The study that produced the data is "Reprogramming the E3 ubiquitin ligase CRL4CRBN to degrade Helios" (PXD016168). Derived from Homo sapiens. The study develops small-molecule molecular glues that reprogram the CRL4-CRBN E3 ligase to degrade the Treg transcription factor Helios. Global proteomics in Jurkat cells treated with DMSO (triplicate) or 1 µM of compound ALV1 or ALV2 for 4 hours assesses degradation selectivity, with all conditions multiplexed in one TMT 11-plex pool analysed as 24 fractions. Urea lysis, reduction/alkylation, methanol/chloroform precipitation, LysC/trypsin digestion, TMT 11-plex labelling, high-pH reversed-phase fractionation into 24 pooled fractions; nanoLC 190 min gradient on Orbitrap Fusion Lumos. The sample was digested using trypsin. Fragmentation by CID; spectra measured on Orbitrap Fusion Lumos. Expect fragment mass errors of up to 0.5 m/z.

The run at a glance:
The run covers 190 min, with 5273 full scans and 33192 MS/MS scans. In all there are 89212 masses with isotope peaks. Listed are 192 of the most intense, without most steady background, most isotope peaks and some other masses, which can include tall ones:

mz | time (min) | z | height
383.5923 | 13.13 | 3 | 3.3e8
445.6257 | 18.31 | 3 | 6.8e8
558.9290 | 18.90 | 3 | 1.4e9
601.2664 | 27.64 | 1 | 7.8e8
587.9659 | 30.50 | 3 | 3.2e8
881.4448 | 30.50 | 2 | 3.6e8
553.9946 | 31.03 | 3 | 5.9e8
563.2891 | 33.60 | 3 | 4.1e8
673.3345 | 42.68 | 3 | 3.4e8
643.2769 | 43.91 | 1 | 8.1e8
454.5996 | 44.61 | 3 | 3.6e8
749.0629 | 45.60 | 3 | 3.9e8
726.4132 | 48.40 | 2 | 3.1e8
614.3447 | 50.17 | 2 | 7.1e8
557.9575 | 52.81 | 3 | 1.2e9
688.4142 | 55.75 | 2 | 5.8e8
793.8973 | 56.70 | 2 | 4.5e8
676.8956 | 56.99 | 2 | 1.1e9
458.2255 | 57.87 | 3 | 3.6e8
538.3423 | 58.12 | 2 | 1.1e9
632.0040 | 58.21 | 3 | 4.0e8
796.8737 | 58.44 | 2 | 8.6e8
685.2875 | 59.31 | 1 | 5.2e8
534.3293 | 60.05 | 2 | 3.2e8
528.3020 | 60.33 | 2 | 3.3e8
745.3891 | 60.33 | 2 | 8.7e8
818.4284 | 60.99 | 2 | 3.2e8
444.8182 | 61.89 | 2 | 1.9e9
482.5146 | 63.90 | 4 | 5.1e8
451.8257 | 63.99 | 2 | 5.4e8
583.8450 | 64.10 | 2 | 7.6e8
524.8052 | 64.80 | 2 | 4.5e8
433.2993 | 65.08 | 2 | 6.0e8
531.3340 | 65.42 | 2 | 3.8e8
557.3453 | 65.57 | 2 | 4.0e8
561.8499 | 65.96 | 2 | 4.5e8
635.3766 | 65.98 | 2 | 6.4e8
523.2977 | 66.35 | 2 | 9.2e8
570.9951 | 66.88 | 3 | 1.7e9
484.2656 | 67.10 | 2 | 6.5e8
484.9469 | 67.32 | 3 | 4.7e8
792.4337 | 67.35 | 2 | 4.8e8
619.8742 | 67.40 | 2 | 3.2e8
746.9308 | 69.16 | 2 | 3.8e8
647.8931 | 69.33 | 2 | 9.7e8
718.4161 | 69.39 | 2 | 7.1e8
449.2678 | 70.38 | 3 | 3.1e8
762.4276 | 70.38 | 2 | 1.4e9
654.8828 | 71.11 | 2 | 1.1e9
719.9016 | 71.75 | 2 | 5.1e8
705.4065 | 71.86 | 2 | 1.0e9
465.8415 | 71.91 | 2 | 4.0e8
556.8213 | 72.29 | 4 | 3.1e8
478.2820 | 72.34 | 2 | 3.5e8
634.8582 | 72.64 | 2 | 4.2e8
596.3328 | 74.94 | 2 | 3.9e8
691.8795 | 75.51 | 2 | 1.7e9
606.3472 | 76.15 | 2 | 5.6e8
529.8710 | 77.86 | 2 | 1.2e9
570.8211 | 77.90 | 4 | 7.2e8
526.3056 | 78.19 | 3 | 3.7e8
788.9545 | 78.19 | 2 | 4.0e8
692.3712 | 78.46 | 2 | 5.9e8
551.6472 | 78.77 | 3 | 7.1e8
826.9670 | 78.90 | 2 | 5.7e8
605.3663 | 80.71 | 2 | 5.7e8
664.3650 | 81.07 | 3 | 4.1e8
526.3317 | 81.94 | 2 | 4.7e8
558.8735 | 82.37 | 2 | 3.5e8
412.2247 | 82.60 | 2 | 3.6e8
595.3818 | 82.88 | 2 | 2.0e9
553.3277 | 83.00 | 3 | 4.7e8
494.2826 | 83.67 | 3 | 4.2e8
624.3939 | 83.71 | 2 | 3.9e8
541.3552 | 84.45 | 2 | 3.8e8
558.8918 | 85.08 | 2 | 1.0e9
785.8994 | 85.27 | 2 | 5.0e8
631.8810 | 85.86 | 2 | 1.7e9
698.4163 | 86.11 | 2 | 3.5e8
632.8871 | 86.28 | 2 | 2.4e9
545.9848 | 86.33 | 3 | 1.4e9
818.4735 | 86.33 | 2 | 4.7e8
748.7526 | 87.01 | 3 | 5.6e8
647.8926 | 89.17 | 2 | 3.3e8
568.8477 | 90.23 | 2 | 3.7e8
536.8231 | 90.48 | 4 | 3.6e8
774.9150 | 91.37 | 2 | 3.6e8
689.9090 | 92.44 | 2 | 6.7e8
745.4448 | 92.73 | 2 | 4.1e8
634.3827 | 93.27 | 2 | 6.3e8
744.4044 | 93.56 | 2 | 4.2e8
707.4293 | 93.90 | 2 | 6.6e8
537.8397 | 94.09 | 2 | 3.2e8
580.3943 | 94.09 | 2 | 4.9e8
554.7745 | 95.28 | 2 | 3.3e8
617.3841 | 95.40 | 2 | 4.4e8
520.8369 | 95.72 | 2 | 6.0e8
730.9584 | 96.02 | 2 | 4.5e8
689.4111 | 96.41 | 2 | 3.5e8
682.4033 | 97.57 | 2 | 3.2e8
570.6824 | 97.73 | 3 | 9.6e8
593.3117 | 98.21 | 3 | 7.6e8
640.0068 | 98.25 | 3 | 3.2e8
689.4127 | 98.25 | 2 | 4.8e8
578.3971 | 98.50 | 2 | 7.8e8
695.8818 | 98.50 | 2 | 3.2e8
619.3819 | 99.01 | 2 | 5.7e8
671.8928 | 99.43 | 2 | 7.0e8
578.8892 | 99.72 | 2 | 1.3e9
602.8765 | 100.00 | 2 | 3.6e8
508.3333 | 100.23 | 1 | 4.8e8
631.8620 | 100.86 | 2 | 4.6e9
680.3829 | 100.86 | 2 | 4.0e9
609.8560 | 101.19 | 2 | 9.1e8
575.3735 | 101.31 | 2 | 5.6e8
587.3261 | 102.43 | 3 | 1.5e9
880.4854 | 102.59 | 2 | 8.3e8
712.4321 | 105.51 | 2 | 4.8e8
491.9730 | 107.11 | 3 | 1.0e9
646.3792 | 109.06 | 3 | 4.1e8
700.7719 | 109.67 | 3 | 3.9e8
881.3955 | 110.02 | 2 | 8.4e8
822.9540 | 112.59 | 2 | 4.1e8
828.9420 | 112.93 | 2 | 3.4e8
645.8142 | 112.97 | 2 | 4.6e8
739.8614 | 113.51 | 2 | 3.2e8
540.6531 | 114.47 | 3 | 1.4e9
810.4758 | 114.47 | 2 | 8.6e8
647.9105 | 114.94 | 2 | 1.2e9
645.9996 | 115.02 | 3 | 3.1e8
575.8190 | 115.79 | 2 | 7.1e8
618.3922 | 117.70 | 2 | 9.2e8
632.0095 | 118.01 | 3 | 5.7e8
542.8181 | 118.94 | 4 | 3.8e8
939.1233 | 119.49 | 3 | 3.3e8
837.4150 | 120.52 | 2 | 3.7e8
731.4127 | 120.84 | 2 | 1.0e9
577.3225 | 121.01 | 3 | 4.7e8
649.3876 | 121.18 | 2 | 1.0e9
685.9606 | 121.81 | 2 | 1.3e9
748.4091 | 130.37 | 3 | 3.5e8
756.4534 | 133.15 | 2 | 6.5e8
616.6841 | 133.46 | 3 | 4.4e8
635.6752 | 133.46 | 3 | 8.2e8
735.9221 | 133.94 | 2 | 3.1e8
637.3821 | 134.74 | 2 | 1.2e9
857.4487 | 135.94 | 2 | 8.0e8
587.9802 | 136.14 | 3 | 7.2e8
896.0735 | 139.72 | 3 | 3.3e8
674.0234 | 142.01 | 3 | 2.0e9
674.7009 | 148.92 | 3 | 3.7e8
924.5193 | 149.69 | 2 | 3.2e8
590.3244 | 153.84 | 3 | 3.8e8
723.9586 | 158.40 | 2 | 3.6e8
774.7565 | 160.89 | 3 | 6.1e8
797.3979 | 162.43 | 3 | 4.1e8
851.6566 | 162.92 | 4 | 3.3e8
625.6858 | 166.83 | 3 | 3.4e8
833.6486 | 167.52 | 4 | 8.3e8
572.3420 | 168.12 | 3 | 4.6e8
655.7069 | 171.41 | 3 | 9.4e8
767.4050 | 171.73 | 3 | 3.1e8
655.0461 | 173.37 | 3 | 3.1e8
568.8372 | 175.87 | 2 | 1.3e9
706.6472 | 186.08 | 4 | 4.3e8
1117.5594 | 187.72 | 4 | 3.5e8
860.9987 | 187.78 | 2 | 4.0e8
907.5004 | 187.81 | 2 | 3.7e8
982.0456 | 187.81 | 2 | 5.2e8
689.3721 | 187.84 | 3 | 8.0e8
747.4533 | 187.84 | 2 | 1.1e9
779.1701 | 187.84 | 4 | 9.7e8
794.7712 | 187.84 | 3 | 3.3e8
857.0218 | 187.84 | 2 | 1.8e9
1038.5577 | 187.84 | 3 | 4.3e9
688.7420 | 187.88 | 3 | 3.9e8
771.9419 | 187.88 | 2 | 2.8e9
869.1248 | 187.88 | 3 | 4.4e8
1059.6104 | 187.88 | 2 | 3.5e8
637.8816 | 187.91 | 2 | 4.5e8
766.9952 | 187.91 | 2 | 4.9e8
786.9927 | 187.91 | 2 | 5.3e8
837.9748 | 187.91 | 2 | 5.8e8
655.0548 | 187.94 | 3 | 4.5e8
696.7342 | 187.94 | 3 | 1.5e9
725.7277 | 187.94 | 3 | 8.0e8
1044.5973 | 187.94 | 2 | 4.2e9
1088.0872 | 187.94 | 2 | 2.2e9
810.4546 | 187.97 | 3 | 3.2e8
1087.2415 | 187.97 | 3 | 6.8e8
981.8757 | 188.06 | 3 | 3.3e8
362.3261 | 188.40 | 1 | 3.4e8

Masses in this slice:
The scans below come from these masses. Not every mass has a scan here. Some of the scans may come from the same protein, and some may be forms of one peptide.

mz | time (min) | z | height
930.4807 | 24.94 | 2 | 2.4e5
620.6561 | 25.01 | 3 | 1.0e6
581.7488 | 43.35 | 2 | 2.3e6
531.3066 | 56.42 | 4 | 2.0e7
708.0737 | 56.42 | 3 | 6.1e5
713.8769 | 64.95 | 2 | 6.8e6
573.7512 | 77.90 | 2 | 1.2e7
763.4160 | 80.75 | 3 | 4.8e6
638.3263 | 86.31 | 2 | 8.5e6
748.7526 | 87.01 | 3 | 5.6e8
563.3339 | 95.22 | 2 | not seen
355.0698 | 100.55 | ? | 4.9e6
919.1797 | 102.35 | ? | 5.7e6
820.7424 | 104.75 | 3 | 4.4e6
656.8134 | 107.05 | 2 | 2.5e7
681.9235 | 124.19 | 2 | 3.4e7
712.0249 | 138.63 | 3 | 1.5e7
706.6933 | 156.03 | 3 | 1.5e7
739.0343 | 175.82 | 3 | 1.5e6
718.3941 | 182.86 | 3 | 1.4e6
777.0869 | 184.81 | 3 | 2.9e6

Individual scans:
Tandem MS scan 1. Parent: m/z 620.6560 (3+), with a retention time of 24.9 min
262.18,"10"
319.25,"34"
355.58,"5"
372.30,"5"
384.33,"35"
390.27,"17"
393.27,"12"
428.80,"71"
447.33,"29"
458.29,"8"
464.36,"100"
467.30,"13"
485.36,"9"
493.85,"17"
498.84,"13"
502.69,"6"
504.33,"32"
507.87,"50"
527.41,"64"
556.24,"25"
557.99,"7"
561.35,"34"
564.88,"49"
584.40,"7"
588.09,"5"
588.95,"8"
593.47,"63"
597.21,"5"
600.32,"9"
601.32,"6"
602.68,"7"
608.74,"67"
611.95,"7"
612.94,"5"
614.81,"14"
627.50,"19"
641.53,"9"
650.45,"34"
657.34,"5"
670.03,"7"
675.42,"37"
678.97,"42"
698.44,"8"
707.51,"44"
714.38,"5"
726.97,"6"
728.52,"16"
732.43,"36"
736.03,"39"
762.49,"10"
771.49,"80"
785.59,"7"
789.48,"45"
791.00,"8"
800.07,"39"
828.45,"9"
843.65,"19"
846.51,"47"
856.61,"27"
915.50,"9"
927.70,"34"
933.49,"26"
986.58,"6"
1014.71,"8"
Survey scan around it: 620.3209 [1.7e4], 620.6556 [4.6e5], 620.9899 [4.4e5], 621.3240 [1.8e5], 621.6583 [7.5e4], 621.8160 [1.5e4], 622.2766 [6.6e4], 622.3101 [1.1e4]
Possible identities:
1) [+229.1629]-AALAATGAASGGGGGGGGAGSR (0.99)
Protein: Coiled-coil domain-containing protein 85C (CCDC85C, A6NKD9)
Fragment assignments:
* 262.18 = y2
* 319.25 = y3
* 390.27 = y4
* 447.33 = y5
* 458.29 = y13-H2O 2+
* 467.30 = y13 2+
* 485.36 = b3
* 493.85 = y14-H2O 2+
* 502.69 = y14 2+
* 504.33 = y6
* 527.41 = b11-H2O 2+
* 557.99 = y16-H2O 2+
* 561.35 = y7
* 564.88 = b12 2+
* 584.40 = b13-H2O 2+
* 593.47 = b13 2+
* 600.32 = y8-H2O
* 614.81 = p-H2O 3+
* 627.50 = b5
* 641.53 = b15-H2O 2+
* 650.45 = b15 2+
* 657.34 = y9-H2O
* 670.03 = b16-H2O 2+
* 675.42 = y9
* 678.97 = b16 2+
* 698.44 = b17-H2O 2+
* 707.51 = b17 2+
* 714.38 = y10-H2O
* 726.97 = b18-H2O 2+
* 728.52 = b6
* 732.43 = y10
* 736.03 = b18 2+
* 762.49 = b19-H2O 2+
* 771.49 = b19 2+
* 785.59 = b7
* 789.48 = y11
* 791.00 = b20-H2O 2+
* 800.07 = b20 2+
* 828.45 = y12-H2O
* 843.65 = b21 2+
* 846.51 = y12
* 856.61 = b8
* 915.50 = y13-H2O
* 927.70 = b9
* 933.49 = y13
* 1014.71 = b10

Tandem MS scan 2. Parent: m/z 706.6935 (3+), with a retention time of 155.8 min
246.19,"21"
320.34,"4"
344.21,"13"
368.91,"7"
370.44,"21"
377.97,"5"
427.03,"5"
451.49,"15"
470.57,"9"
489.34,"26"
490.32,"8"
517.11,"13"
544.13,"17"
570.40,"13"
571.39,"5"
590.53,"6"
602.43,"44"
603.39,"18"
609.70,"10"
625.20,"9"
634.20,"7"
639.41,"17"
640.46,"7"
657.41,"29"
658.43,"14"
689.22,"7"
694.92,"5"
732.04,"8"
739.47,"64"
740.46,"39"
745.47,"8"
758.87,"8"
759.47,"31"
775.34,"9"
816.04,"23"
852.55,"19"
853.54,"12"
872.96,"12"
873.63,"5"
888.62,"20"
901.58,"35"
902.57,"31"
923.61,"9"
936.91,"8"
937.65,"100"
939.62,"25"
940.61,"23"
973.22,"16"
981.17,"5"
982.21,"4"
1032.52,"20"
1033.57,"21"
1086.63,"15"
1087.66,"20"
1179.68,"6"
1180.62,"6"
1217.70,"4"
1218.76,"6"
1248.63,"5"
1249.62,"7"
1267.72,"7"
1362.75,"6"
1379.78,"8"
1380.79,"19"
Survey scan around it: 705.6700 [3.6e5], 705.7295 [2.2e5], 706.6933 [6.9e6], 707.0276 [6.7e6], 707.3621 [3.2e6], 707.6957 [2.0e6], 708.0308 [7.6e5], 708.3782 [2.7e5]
Possible identities:
1) [+229.1629]-NPESPFMFSLHLNEAR (0.99)
Protein: Kinetochore protein Spc25 (SPC25, Q9HBM1)
Fragment assignments:
* 246.19 = y2
* 344.21 = b1
* 370.44 = y6 2+
* 427.03 = y7 2+
* 451.49 = b6 2+
* 470.57 = y8 2+
* 489.34 = y4
* 490.32 = y4 isotope
* 517.11 = y13 3+ or b7 2+
* 544.13 = y9 2+
* 570.40 = b3
* 571.39 = b3 isotope
* 590.53 = b8 2+
* 602.43 = y5
* 603.39 = y5 isotope
* 609.70 = y10 2+
* 639.41 = b4-H2O
* 657.41 = b4
* 658.43 = b4 isotope
* 739.47 = y6
* 740.46 = y6 isotope
* 758.87 = b11 2+
* 775.34 = y13 2+
* 852.55 = y7
* 853.54 = y7 isotope
* 873.63 = a6
* 901.58 = b6
* 936.91 = b14 2+
* 939.62 = y8
* 1032.52 = b7
* 1086.63 = y9
* 1179.68 = b8
* 1217.70 = y10
* 1248.63 = b9-H2O
* 1249.62 = b9-NH3
* 1362.75 = b10-NH3
* 1379.78 = b10

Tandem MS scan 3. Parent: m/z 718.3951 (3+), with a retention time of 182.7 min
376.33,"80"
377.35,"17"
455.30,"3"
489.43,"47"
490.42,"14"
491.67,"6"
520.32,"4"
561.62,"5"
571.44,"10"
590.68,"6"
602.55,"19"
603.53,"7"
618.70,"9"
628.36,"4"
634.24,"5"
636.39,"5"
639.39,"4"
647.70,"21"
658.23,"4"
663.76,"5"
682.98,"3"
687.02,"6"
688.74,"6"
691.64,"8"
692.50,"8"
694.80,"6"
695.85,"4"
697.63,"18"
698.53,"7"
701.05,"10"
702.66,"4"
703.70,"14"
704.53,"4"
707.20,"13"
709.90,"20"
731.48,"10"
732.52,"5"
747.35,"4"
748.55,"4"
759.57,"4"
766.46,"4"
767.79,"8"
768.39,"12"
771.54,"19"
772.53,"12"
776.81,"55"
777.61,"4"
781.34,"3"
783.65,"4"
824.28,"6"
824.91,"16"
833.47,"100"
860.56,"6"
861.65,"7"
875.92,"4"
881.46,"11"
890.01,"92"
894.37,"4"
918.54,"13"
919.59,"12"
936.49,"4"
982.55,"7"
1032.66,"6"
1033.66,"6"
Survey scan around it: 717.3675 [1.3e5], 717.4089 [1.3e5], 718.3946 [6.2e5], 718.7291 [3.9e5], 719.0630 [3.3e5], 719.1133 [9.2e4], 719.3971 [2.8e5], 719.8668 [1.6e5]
Possible identities:
1) [+229.1629]-NLNSLFNNM[+15.9949]EELIK[+229.1629] (0.99)
Protein: Kinesin-like protein KIF11 (KIF11, P52732)
Fragment assignments:
* 376.33 = y1
* 377.35 = y1 isotope
* 489.43 = y2
* 490.42 = y2 isotope
* 571.44 = b3
* 602.55 = y3
* 603.53 = y3 isotope
* 618.70 = y8 2+
* 647.70 = b9 2+
* 731.48 = y4
* 732.52 = y4 isotope
* 771.54 = b5
* 772.53 = b5 isotope
* 776.81 = b11 2+
* 860.56 = y5
* 918.54 = b6
* 1032.66 = b7

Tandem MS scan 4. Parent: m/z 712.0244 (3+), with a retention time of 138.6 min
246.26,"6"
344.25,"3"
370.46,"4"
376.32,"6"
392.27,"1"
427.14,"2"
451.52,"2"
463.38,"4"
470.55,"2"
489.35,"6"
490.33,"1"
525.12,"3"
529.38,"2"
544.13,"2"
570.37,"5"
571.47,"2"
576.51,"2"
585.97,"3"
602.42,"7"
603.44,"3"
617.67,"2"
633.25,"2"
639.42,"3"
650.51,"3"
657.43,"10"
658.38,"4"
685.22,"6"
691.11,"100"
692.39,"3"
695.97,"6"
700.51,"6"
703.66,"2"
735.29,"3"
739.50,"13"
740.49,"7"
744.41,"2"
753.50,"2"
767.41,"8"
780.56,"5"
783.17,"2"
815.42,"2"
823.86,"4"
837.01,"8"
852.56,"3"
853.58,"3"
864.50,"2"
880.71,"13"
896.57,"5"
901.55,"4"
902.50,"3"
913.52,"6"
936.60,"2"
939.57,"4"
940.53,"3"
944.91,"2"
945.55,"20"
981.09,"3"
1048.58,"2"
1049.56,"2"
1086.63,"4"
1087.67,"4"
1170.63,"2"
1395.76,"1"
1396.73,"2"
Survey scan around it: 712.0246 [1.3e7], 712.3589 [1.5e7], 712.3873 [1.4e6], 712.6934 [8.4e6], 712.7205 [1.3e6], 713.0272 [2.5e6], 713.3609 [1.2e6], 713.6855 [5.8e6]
Relative to scan 2, this peptide measures about 15.99 Da heavier. The peaks in common include that scan's y2, y4, y5, y6, y6 2+, y7, y8 and y9. Shifted by that mass: that scan's b7 to 1048.58, b10 to 1395.76.
Possible identities:
1) [+229.1629]-NPESPFM[+15.9949]FSLHLNEAR (0.99)
Protein: Kinetochore protein Spc25 (SPC25, Q9HBM1)
Fragment assignments:
* 246.26 = y2
* 344.25 = b1
* 370.46 = y6 2+
* 489.35 = y4
* 490.33 = y4 isotope
* 570.37 = b3
* 571.47 = b3 isotope
* 602.42 = y5
* 603.44 = y5 isotope
* 639.42 = b4-H2O
* 657.43 = b4
* 658.38 = b4 isotope
* 691.11 = y11 2+
* 739.50 = y6
* 740.49 = y6 isotope
* 852.56 = y7
* 880.71 = b13 2+
* 901.55 = b6
* 939.57 = y8
* 1048.58 = b7
* 1086.63 = y9
* 1395.76 = b10

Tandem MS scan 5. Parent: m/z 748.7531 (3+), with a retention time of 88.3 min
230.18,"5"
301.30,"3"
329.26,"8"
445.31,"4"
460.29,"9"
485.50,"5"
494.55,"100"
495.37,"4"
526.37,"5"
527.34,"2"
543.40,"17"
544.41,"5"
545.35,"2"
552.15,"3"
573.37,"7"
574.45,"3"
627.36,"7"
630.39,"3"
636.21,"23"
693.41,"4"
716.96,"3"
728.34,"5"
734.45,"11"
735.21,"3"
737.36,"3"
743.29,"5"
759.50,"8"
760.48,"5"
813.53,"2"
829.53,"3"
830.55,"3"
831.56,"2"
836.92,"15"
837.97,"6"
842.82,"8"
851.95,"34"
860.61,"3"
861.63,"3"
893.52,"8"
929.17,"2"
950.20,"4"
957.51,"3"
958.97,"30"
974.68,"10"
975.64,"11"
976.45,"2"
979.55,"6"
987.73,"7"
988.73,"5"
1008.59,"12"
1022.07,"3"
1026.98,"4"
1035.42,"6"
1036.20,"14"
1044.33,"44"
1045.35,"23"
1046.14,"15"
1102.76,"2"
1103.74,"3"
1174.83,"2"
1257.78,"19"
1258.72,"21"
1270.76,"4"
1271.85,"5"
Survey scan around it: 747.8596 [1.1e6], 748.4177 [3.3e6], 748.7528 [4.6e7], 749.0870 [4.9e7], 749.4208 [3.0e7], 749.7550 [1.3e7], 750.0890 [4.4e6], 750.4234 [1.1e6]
Possible identities:
1) [+229.1629]-VMLGETNPADSK[+229.1629]PGTIR (0.99)
Protein: Nucleoside diphosphate kinase A (NME1, P15531) (or a close relative)
Fragment assignments:
* 301.30 = a1
* 329.26 = b1
* 460.29 = b2
* 494.55 = y7 2+
* 526.37 = y5-NH3
* 543.40 = y5
* 544.41 = y5 isotope
* 573.37 = b3
* 574.45 = b3 isotope
* 630.39 = b4
* 636.21 = y10 2+
* 734.45 = y12-H2O 2+
* 759.50 = b5
* 760.48 = b5 isotope
* 836.92 = y14 2+
* 851.95 = b12 2+
* 860.61 = b6
* 957.51 = b7-NH3
* 958.97 = y16 2+
* 974.68 = b7
* 987.73 = y7
* 988.73 = y7 isotope
* 1102.76 = y8
* 1257.78 = b10
* 1270.76 = y10

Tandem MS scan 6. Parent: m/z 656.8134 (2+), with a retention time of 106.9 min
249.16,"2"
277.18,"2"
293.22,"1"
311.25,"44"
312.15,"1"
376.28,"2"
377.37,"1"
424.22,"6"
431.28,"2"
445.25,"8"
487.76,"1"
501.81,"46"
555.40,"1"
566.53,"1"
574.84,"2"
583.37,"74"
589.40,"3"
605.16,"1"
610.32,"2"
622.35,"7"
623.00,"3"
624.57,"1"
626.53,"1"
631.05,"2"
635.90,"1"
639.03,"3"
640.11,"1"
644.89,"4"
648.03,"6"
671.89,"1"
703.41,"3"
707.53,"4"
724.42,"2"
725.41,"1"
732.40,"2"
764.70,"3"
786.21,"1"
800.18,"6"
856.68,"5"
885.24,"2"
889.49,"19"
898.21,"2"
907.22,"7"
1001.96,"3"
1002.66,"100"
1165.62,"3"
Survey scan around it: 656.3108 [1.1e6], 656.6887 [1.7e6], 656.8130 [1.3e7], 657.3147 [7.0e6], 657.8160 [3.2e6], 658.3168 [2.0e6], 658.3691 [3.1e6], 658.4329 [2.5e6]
Possible identities:
1) [+229.1629]-C[+57.0215]AQNWIYE (0.99)
Protein: Nucleoside diphosphate kinase A (NME1, P15531)
Fragment assignments:
* 311.25 = y2
* 424.22 = y3
* 589.40 = b3
* 610.32 = y4
* 648.03 = p-H2O 2+
* 703.41 = b4
* 707.53 = y5-NH3
* 724.42 = y5
* 725.41 = y5 isotope
* 889.49 = b5
* 1002.66 = b6
* 1165.62 = b7

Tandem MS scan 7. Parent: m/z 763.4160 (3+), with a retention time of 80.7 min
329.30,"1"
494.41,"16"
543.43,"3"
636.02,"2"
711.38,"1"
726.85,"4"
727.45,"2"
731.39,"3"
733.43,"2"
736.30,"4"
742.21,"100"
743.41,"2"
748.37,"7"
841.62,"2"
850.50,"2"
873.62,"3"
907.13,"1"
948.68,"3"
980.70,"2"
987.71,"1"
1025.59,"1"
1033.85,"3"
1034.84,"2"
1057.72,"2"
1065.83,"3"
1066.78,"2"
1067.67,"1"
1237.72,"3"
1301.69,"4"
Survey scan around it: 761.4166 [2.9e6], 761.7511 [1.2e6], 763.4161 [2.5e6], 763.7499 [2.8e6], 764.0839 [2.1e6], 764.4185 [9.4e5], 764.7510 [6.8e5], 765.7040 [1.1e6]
Possible identities:
1) [+229.1629]-VM[+15.9949]LGET[+27.9949]NPADSK[+229.1629]PGTIR (0.30)
2) anything else (0.70)
Protein: Nucleoside diphosphate kinase A (NME1, P15531) (or a close relative), if the peptide is right
Fragment assignments:
* 329.30 = b1
* 494.41 = y7 2+
* 748.37 = y12-H2O 2+
* 841.62 = y14-H2O 2+
* 873.62 = b12 2+
* 980.70 = y16 2+
* 1057.72 = b16 2+
* 1301.69 = b10

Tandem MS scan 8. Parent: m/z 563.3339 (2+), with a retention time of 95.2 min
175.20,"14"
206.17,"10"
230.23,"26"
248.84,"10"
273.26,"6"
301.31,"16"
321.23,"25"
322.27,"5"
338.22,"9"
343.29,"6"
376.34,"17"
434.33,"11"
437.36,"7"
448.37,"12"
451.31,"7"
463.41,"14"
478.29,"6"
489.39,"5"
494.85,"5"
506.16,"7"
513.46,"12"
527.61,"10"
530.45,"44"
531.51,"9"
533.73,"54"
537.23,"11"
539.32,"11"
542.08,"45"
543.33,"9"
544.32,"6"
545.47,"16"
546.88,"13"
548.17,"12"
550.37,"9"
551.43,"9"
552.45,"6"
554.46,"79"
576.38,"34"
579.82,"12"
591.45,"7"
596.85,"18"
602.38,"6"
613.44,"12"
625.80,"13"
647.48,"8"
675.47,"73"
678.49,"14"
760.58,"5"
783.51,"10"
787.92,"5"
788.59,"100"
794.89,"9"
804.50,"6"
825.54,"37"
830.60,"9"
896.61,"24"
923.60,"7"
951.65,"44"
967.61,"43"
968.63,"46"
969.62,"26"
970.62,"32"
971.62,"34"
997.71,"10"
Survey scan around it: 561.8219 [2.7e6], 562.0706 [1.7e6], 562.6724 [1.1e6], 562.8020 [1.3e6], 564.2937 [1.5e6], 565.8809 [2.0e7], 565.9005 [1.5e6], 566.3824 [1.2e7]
Possible identities:
1) [+229.1629]-AFQVLYR (0.99)
Protein: MHC class II regulatory factor RFX1 (RFX1, P22670)
Fragment assignments:
* 175.20 = y1
* 273.26 = a1
* 301.31 = b1
* 321.23 = y2-NH3
* 338.22 = y2
* 434.33 = y3-NH3
* 448.37 = b2
* 451.31 = y3
* 550.37 = y4
* 554.46 = p-H2O 2+
* 576.38 = b3
* 647.48 = a4
* 675.47 = b4
* 678.49 = y5
* 760.58 = a5
* 788.59 = b5
* 825.54 = y6
* 923.60 = a6
* 951.65 = b6

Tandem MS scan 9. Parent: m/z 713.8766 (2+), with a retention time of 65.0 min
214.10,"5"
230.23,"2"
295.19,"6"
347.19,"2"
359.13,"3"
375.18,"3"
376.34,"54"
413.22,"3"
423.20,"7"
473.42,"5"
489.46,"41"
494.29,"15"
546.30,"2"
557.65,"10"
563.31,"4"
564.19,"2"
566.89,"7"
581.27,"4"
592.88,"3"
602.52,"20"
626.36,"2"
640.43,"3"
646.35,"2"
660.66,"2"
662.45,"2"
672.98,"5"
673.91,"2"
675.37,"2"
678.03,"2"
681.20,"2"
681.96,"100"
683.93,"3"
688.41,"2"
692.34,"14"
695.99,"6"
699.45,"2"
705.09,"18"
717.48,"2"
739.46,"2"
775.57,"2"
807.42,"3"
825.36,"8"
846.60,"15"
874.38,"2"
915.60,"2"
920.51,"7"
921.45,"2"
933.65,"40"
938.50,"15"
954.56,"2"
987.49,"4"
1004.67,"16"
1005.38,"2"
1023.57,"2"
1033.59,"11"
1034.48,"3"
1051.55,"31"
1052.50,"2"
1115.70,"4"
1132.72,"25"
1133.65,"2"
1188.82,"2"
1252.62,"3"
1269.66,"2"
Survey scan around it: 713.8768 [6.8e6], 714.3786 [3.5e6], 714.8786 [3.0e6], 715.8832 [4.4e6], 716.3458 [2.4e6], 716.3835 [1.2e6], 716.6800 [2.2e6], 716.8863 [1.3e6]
Possible identities:
1) FM[+15.9949]QASEDLLK[+229.1629] (0.99)
Protein: Nucleoside diphosphate kinase A (NME1, P15531) (or a close relative)
Fragment assignments:
* 295.19 = b2
* 376.34 = y1
* 423.20 = b3
* 489.46 = y2
* 494.29 = b4
* 563.31 = b5-H2O
* 566.89 = y8 2+
* 581.27 = b5
* 602.52 = y3
* 640.43 = y9 2+
* 692.34 = b6-H2O
* 705.09 = p-H2O 2+
* 807.42 = b7-H2O
* 825.36 = b7
* 846.60 = y5
* 915.60 = y6-H2O
* 920.51 = b8-H2O
* 933.65 = y6
* 938.50 = b8
* 1004.67 = y7
* 1033.59 = b9-H2O
* 1051.55 = b9
* 1052.50 = b9 isotope
* 1115.70 = y8-NH3
* 1132.72 = y8
* 1133.65 = y8 isotope

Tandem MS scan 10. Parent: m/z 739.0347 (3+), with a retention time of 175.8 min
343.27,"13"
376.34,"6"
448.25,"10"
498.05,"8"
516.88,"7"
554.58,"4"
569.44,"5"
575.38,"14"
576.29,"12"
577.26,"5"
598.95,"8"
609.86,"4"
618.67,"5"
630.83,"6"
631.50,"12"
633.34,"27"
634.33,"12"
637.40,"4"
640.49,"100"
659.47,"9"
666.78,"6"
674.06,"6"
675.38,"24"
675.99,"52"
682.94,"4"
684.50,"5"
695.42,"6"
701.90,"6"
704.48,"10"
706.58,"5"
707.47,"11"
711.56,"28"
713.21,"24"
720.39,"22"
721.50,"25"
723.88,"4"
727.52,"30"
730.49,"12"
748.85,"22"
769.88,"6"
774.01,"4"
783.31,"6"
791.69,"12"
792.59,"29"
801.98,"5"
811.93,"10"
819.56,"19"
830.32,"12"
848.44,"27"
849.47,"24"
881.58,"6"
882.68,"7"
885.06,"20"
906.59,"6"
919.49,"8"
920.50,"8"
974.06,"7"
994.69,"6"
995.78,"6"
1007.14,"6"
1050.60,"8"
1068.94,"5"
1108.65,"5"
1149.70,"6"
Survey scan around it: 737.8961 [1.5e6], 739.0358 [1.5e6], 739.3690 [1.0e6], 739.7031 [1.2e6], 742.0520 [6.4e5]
Possible identities:
1) [+229.1629]-YVELFLNSTAGASGGAYEH (0.90)
Protein: Heterogeneous nuclear ribonucleoprotein H (HNRNPH1, P31943)
Fragment assignments:
* 448.25 = y3
* 576.29 = y5
* 577.26 = y5 isotope
* 633.34 = y6
* 634.33 = y6 isotope
* 684.50 = b10 2+
* 713.21 = b11 2+
* 720.39 = y7
* 748.85 = b12 2+
* 848.44 = y9
* 881.58 = b5
* 919.49 = y10
* 994.69 = b6
* 1108.65 = b7

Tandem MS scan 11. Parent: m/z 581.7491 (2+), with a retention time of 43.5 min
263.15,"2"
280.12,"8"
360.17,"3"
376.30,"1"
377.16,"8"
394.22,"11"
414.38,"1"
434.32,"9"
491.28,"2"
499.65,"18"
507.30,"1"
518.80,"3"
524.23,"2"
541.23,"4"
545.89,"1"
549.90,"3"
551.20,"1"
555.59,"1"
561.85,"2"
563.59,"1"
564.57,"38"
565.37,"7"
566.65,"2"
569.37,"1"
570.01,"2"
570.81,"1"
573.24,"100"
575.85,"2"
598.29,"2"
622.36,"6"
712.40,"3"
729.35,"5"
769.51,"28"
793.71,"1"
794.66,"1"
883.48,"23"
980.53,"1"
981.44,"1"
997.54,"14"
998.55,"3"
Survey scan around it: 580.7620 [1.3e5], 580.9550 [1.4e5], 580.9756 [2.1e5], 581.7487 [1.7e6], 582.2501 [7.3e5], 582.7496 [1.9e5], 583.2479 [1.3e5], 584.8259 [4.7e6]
Possible identities:
1) [+229.1629]-GM[+15.9949]MGFNNM[+15.9949] (0.98)
Protein: Signal recognition particle subunit SRP54 (SRP54, P61011)
Fragment assignments:
* 263.15 = y2-NH3
* 280.12 = y2
* 377.16 = y3-NH3
* 394.22 = y3
* 434.32 = b2
* 541.23 = y4
* 565.37 = b3
* 598.29 = y5
* 622.36 = b4
* 712.40 = y6-NH3
* 729.35 = y6
* 769.51 = b5
* 883.48 = b6
* 997.54 = b7
* 998.55 = b7 isotope

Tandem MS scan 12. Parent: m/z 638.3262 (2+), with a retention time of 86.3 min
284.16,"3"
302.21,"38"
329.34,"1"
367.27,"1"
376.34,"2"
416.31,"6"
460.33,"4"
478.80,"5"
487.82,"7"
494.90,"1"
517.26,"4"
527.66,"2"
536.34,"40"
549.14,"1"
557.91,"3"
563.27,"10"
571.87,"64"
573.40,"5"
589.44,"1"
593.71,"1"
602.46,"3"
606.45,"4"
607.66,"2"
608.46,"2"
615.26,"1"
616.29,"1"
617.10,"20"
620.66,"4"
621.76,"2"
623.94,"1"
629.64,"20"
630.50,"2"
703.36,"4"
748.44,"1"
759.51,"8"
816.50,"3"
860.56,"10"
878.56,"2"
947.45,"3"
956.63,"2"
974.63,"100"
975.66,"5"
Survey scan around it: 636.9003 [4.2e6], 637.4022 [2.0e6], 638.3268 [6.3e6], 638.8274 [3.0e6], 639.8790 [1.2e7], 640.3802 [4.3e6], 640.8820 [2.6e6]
Against scan 5, the neutral mass is about 968.60 Da lighter. Recurring here: that scan's b1, b2, b3, b5, b6 and b7. Shifted by that mass: that scan's y10 to 302.21 (y3 here).
Possible identities:
1) [+229.1629]-VMLGETNPAD (0.99)
Protein: Nucleoside diphosphate kinase A (NME1, P15531) (or a close relative)
Fragment assignments:
* 284.16 = y3-H2O
* 302.21 = y3
* 329.34 = b1
* 416.31 = y4
* 460.33 = b2
* 517.26 = y5
* 573.40 = b3
* 602.46 = a4
* 629.64 = p-H2O 2+
* 703.36 = y7
* 759.51 = b5
* 816.50 = y8
* 860.56 = b6
* 947.45 = y9
* 956.63 = b7-H2O
* 974.63 = b7
* 975.66 = b7 isotope

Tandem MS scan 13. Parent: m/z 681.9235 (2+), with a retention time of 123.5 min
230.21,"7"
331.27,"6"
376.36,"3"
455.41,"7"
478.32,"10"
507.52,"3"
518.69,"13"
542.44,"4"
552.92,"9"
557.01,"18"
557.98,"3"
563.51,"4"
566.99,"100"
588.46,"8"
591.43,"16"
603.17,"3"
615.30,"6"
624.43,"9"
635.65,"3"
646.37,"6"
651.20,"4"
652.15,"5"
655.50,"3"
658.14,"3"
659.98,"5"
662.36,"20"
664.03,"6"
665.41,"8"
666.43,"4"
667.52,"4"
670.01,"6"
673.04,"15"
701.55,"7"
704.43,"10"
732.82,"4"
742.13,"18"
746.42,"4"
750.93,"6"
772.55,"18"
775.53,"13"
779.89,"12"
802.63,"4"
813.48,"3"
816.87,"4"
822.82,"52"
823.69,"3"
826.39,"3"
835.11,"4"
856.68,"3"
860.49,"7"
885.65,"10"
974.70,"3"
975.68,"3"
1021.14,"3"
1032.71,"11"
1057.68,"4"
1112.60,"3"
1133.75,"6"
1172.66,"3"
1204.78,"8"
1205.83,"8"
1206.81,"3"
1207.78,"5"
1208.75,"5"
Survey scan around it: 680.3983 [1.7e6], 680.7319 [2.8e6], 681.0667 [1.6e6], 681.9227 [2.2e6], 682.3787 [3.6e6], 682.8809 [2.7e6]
Possible identities:
1) [+229.1629]-TFIAIK[+229.1629]PD (0.99)
Protein: Nucleoside diphosphate kinase A (NME1, P15531) (or a close relative)
Fragment assignments:
* 331.27 = b1
* 478.32 = b2
* 563.51 = a3
* 566.99 = b6 2+
* 588.46 = y3
* 591.43 = b3
* 662.36 = b4
* 673.04 = p-H2O 2+
* 701.55 = y4
* 772.55 = y5
* 775.53 = b5
* 885.65 = y6
* 1032.71 = y7

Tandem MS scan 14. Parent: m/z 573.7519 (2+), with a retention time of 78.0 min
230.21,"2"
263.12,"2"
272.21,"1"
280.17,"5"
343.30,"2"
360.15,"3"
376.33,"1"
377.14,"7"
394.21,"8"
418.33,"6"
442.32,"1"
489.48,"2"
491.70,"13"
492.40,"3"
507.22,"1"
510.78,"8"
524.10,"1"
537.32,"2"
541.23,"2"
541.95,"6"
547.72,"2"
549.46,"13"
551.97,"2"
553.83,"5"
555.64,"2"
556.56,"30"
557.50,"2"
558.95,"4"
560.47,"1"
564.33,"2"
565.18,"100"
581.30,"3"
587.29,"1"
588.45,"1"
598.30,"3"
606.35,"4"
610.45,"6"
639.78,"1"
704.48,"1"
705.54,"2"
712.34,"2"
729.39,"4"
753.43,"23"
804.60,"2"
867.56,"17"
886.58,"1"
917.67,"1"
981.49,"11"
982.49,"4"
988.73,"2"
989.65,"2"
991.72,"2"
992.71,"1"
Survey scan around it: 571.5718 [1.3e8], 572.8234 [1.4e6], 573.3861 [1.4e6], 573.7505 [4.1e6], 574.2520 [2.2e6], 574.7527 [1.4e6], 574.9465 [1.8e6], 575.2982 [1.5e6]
Compared with scan 11, the neutral mass is about 15.99 Da lighter. Shared peaks include scan 11's y2, y3, y5 and y6. Moved by the same mass: scan 11's b2 to 418.33, b3 to 549.46, b4 to 606.35, b5 to 753.43, b6 to 867.56.
Possible identities:
1) [+229.1629]-GMMGFNNM[+15.9949] (0.99)
Protein: Signal recognition particle subunit SRP54 (SRP54, P61011)
Fragment assignments:
* 280.17 = y2
* 377.14 = y3-NH3
* 394.21 = y3
* 418.33 = b2
* 549.46 = b3
* 565.18 = p-H2O 2+
* 581.30 = y5-NH3
* 598.30 = y5
* 606.35 = b4
* 712.34 = y6-NH3
* 729.39 = y6
* 753.43 = b5
* 867.56 = b6
* 981.49 = b7
* 982.49 = b7 isotope

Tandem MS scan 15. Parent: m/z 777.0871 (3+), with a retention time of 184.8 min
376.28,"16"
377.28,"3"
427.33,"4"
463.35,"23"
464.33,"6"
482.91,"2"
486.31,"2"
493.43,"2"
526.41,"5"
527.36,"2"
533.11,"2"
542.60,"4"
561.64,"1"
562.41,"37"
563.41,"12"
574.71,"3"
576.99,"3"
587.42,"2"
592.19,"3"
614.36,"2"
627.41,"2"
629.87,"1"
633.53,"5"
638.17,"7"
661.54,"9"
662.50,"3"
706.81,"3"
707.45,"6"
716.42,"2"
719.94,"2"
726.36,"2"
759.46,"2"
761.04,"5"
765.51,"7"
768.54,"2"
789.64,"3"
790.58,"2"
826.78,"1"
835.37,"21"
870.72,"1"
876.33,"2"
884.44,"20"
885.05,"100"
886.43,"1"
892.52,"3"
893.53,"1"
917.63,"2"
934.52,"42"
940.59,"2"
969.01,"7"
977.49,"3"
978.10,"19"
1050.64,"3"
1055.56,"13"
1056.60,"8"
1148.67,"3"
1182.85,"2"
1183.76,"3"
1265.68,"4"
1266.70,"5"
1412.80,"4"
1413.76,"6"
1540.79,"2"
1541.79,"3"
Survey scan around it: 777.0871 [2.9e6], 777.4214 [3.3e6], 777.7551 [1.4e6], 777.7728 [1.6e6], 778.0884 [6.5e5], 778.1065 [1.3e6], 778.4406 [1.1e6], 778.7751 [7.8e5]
Possible identities:
1) [+229.1629]-LC[+57.0215]QTC[+57.0215]YPLFQQVVSK[+229.1629] (0.99)
Protein: Osteopetrosis-associated transmembrane protein 1 (OSTM1, Q86WC4)
Fragment assignments:
* 376.28 = y1
* 377.28 = y1 isotope
* 463.35 = y2
* 464.33 = y2 isotope
* 533.11 = y7 2+
* 562.41 = y3
* 563.41 = y3 isotope
* 576.99 = b7 2+
* 614.36 = b3-NH3
* 633.53 = b8 2+
* 638.17 = y9 2+
* 661.54 = y4
* 662.50 = y4 isotope
* 706.81 = b9 2+
* 789.64 = y5
* 790.58 = y5 isotope
* 835.37 = b11 2+
* 884.44 = b12 2+
* 892.52 = b5
* 893.53 = b5 isotope
* 917.63 = y6
* 977.49 = b14 2+
* 1055.56 = b6
* 1056.60 = b6 isotope
* 1265.68 = b8
* 1412.80 = b9
* 1540.79 = b10

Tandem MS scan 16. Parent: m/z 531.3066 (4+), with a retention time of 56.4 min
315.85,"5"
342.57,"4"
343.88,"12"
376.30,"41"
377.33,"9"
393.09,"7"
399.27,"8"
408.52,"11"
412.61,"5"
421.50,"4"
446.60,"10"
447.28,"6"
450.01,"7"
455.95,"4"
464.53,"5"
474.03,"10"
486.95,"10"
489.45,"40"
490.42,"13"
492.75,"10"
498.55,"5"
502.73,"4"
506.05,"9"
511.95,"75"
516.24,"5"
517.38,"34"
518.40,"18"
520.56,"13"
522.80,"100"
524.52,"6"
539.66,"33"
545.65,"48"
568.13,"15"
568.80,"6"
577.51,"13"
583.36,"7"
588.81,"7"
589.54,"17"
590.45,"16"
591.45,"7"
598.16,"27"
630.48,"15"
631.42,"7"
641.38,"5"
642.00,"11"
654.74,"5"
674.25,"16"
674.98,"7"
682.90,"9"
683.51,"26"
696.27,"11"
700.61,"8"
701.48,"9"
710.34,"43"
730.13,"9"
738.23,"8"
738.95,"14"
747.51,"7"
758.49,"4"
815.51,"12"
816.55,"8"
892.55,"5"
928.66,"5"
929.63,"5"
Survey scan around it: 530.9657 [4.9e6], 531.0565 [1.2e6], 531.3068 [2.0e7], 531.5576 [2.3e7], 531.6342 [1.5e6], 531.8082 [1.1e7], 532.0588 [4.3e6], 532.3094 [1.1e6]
Possible identities:
1) [+229.1629]-TSVIQGIHTDHNTLK[+229.1629] (0.99)
Protein: Complex III assembly factor LYRM7 (LYRM7, Q5U5X0)
Fragment assignments:
* 376.30 = y1
* 377.33 = y1 isotope
* 489.45 = y2
* 490.42 = y2 isotope
* 511.95 = b12 3+
* 517.38 = b3
* 545.65 = b13 3+
* 590.45 = y3
* 591.45 = y3 isotope
* 598.16 = y8 2+ or y14 3+
* 630.48 = b4
* 631.42 = b4 isotope
* 641.38 = b10 2+
* 682.90 = y10 2+
* 710.34 = b11 2+
* 758.49 = b5
* 815.51 = b6
* 816.55 = b6 isotope
* 928.66 = b7

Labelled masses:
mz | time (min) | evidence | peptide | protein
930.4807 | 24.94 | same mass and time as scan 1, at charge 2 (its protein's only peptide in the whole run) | [+229.1629]-AALAATGAASGGGGGGGGAGSR | CCDC85C (rests on one peptide)
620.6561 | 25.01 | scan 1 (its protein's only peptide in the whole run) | [+229.1629]-AALAATGAASGGGGGGGGAGSR | CCDC85C (rests on one peptide)
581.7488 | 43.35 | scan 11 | [+229.1629]-GM[+15.9949]MGFNNM[+15.9949] | SRP54
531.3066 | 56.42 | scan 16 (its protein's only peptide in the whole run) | [+229.1629]-TSVIQGIHTDHNTLK[+229.1629] | LYRM7 (rests on one peptide)
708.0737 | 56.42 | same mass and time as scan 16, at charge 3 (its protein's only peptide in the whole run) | [+229.1629]-TSVIQGIHTDHNTLK[+229.1629] | LYRM7 (rests on one peptide)
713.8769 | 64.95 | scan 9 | FM[+15.9949]QASEDLLK[+229.1629] | NME1 (or a close relative)
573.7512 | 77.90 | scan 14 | [+229.1629]-GMMGFNNM[+15.9949] | SRP54
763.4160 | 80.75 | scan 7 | [+229.1629]-VM[+15.9949]LGET[+27.9949]NPADSK[+229.1629]PGTIR (only a guess) | NME1 (or a close relative), if the peptide is right
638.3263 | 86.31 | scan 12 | [+229.1629]-VMLGETNPAD | NME1 (or a close relative)
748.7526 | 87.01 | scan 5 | [+229.1629]-VMLGETNPADSK[+229.1629]PGTIR | NME1 (or a close relative)
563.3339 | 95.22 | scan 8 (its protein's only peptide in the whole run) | [+229.1629]-AFQVLYR | RFX1 (rests on one peptide)
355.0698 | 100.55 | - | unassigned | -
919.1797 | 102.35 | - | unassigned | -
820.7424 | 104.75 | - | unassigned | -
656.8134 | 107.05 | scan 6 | [+229.1629]-C[+57.0215]AQNWIYE | NME1
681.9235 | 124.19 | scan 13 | [+229.1629]-TFIAIK[+229.1629]PD | NME1 (or a close relative)
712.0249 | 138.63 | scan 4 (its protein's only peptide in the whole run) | [+229.1629]-NPESPFM[+15.9949]FSLHLNEAR | SPC25 (rests on one peptide)
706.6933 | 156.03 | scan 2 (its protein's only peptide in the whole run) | [+229.1629]-NPESPFMFSLHLNEAR | SPC25 (rests on one peptide)
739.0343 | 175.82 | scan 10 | [+229.1629]-YVELFLNSTAGASGGAYEH | HNRNPH1
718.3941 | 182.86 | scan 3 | [+229.1629]-NLNSLFNNM[+15.9949]EELIK[+229.1629] | KIF11
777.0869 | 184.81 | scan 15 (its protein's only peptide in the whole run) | [+229.1629]-LC[+57.0215]QTC[+57.0215]YPLFQQVVSK[+229.1629] | OSTM1 (rests on one peptide)

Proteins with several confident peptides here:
- Scans 5, 6, 9, 12 and 13: 5 peptides of Nucleoside diphosphate kinase A (NME1, P15531). These scans cover residues 7-14, 40-49, 89-105 and 145-152 of its 152 residues. 4 of the peptides could also come from a close relative. Scan 7 may belong here too.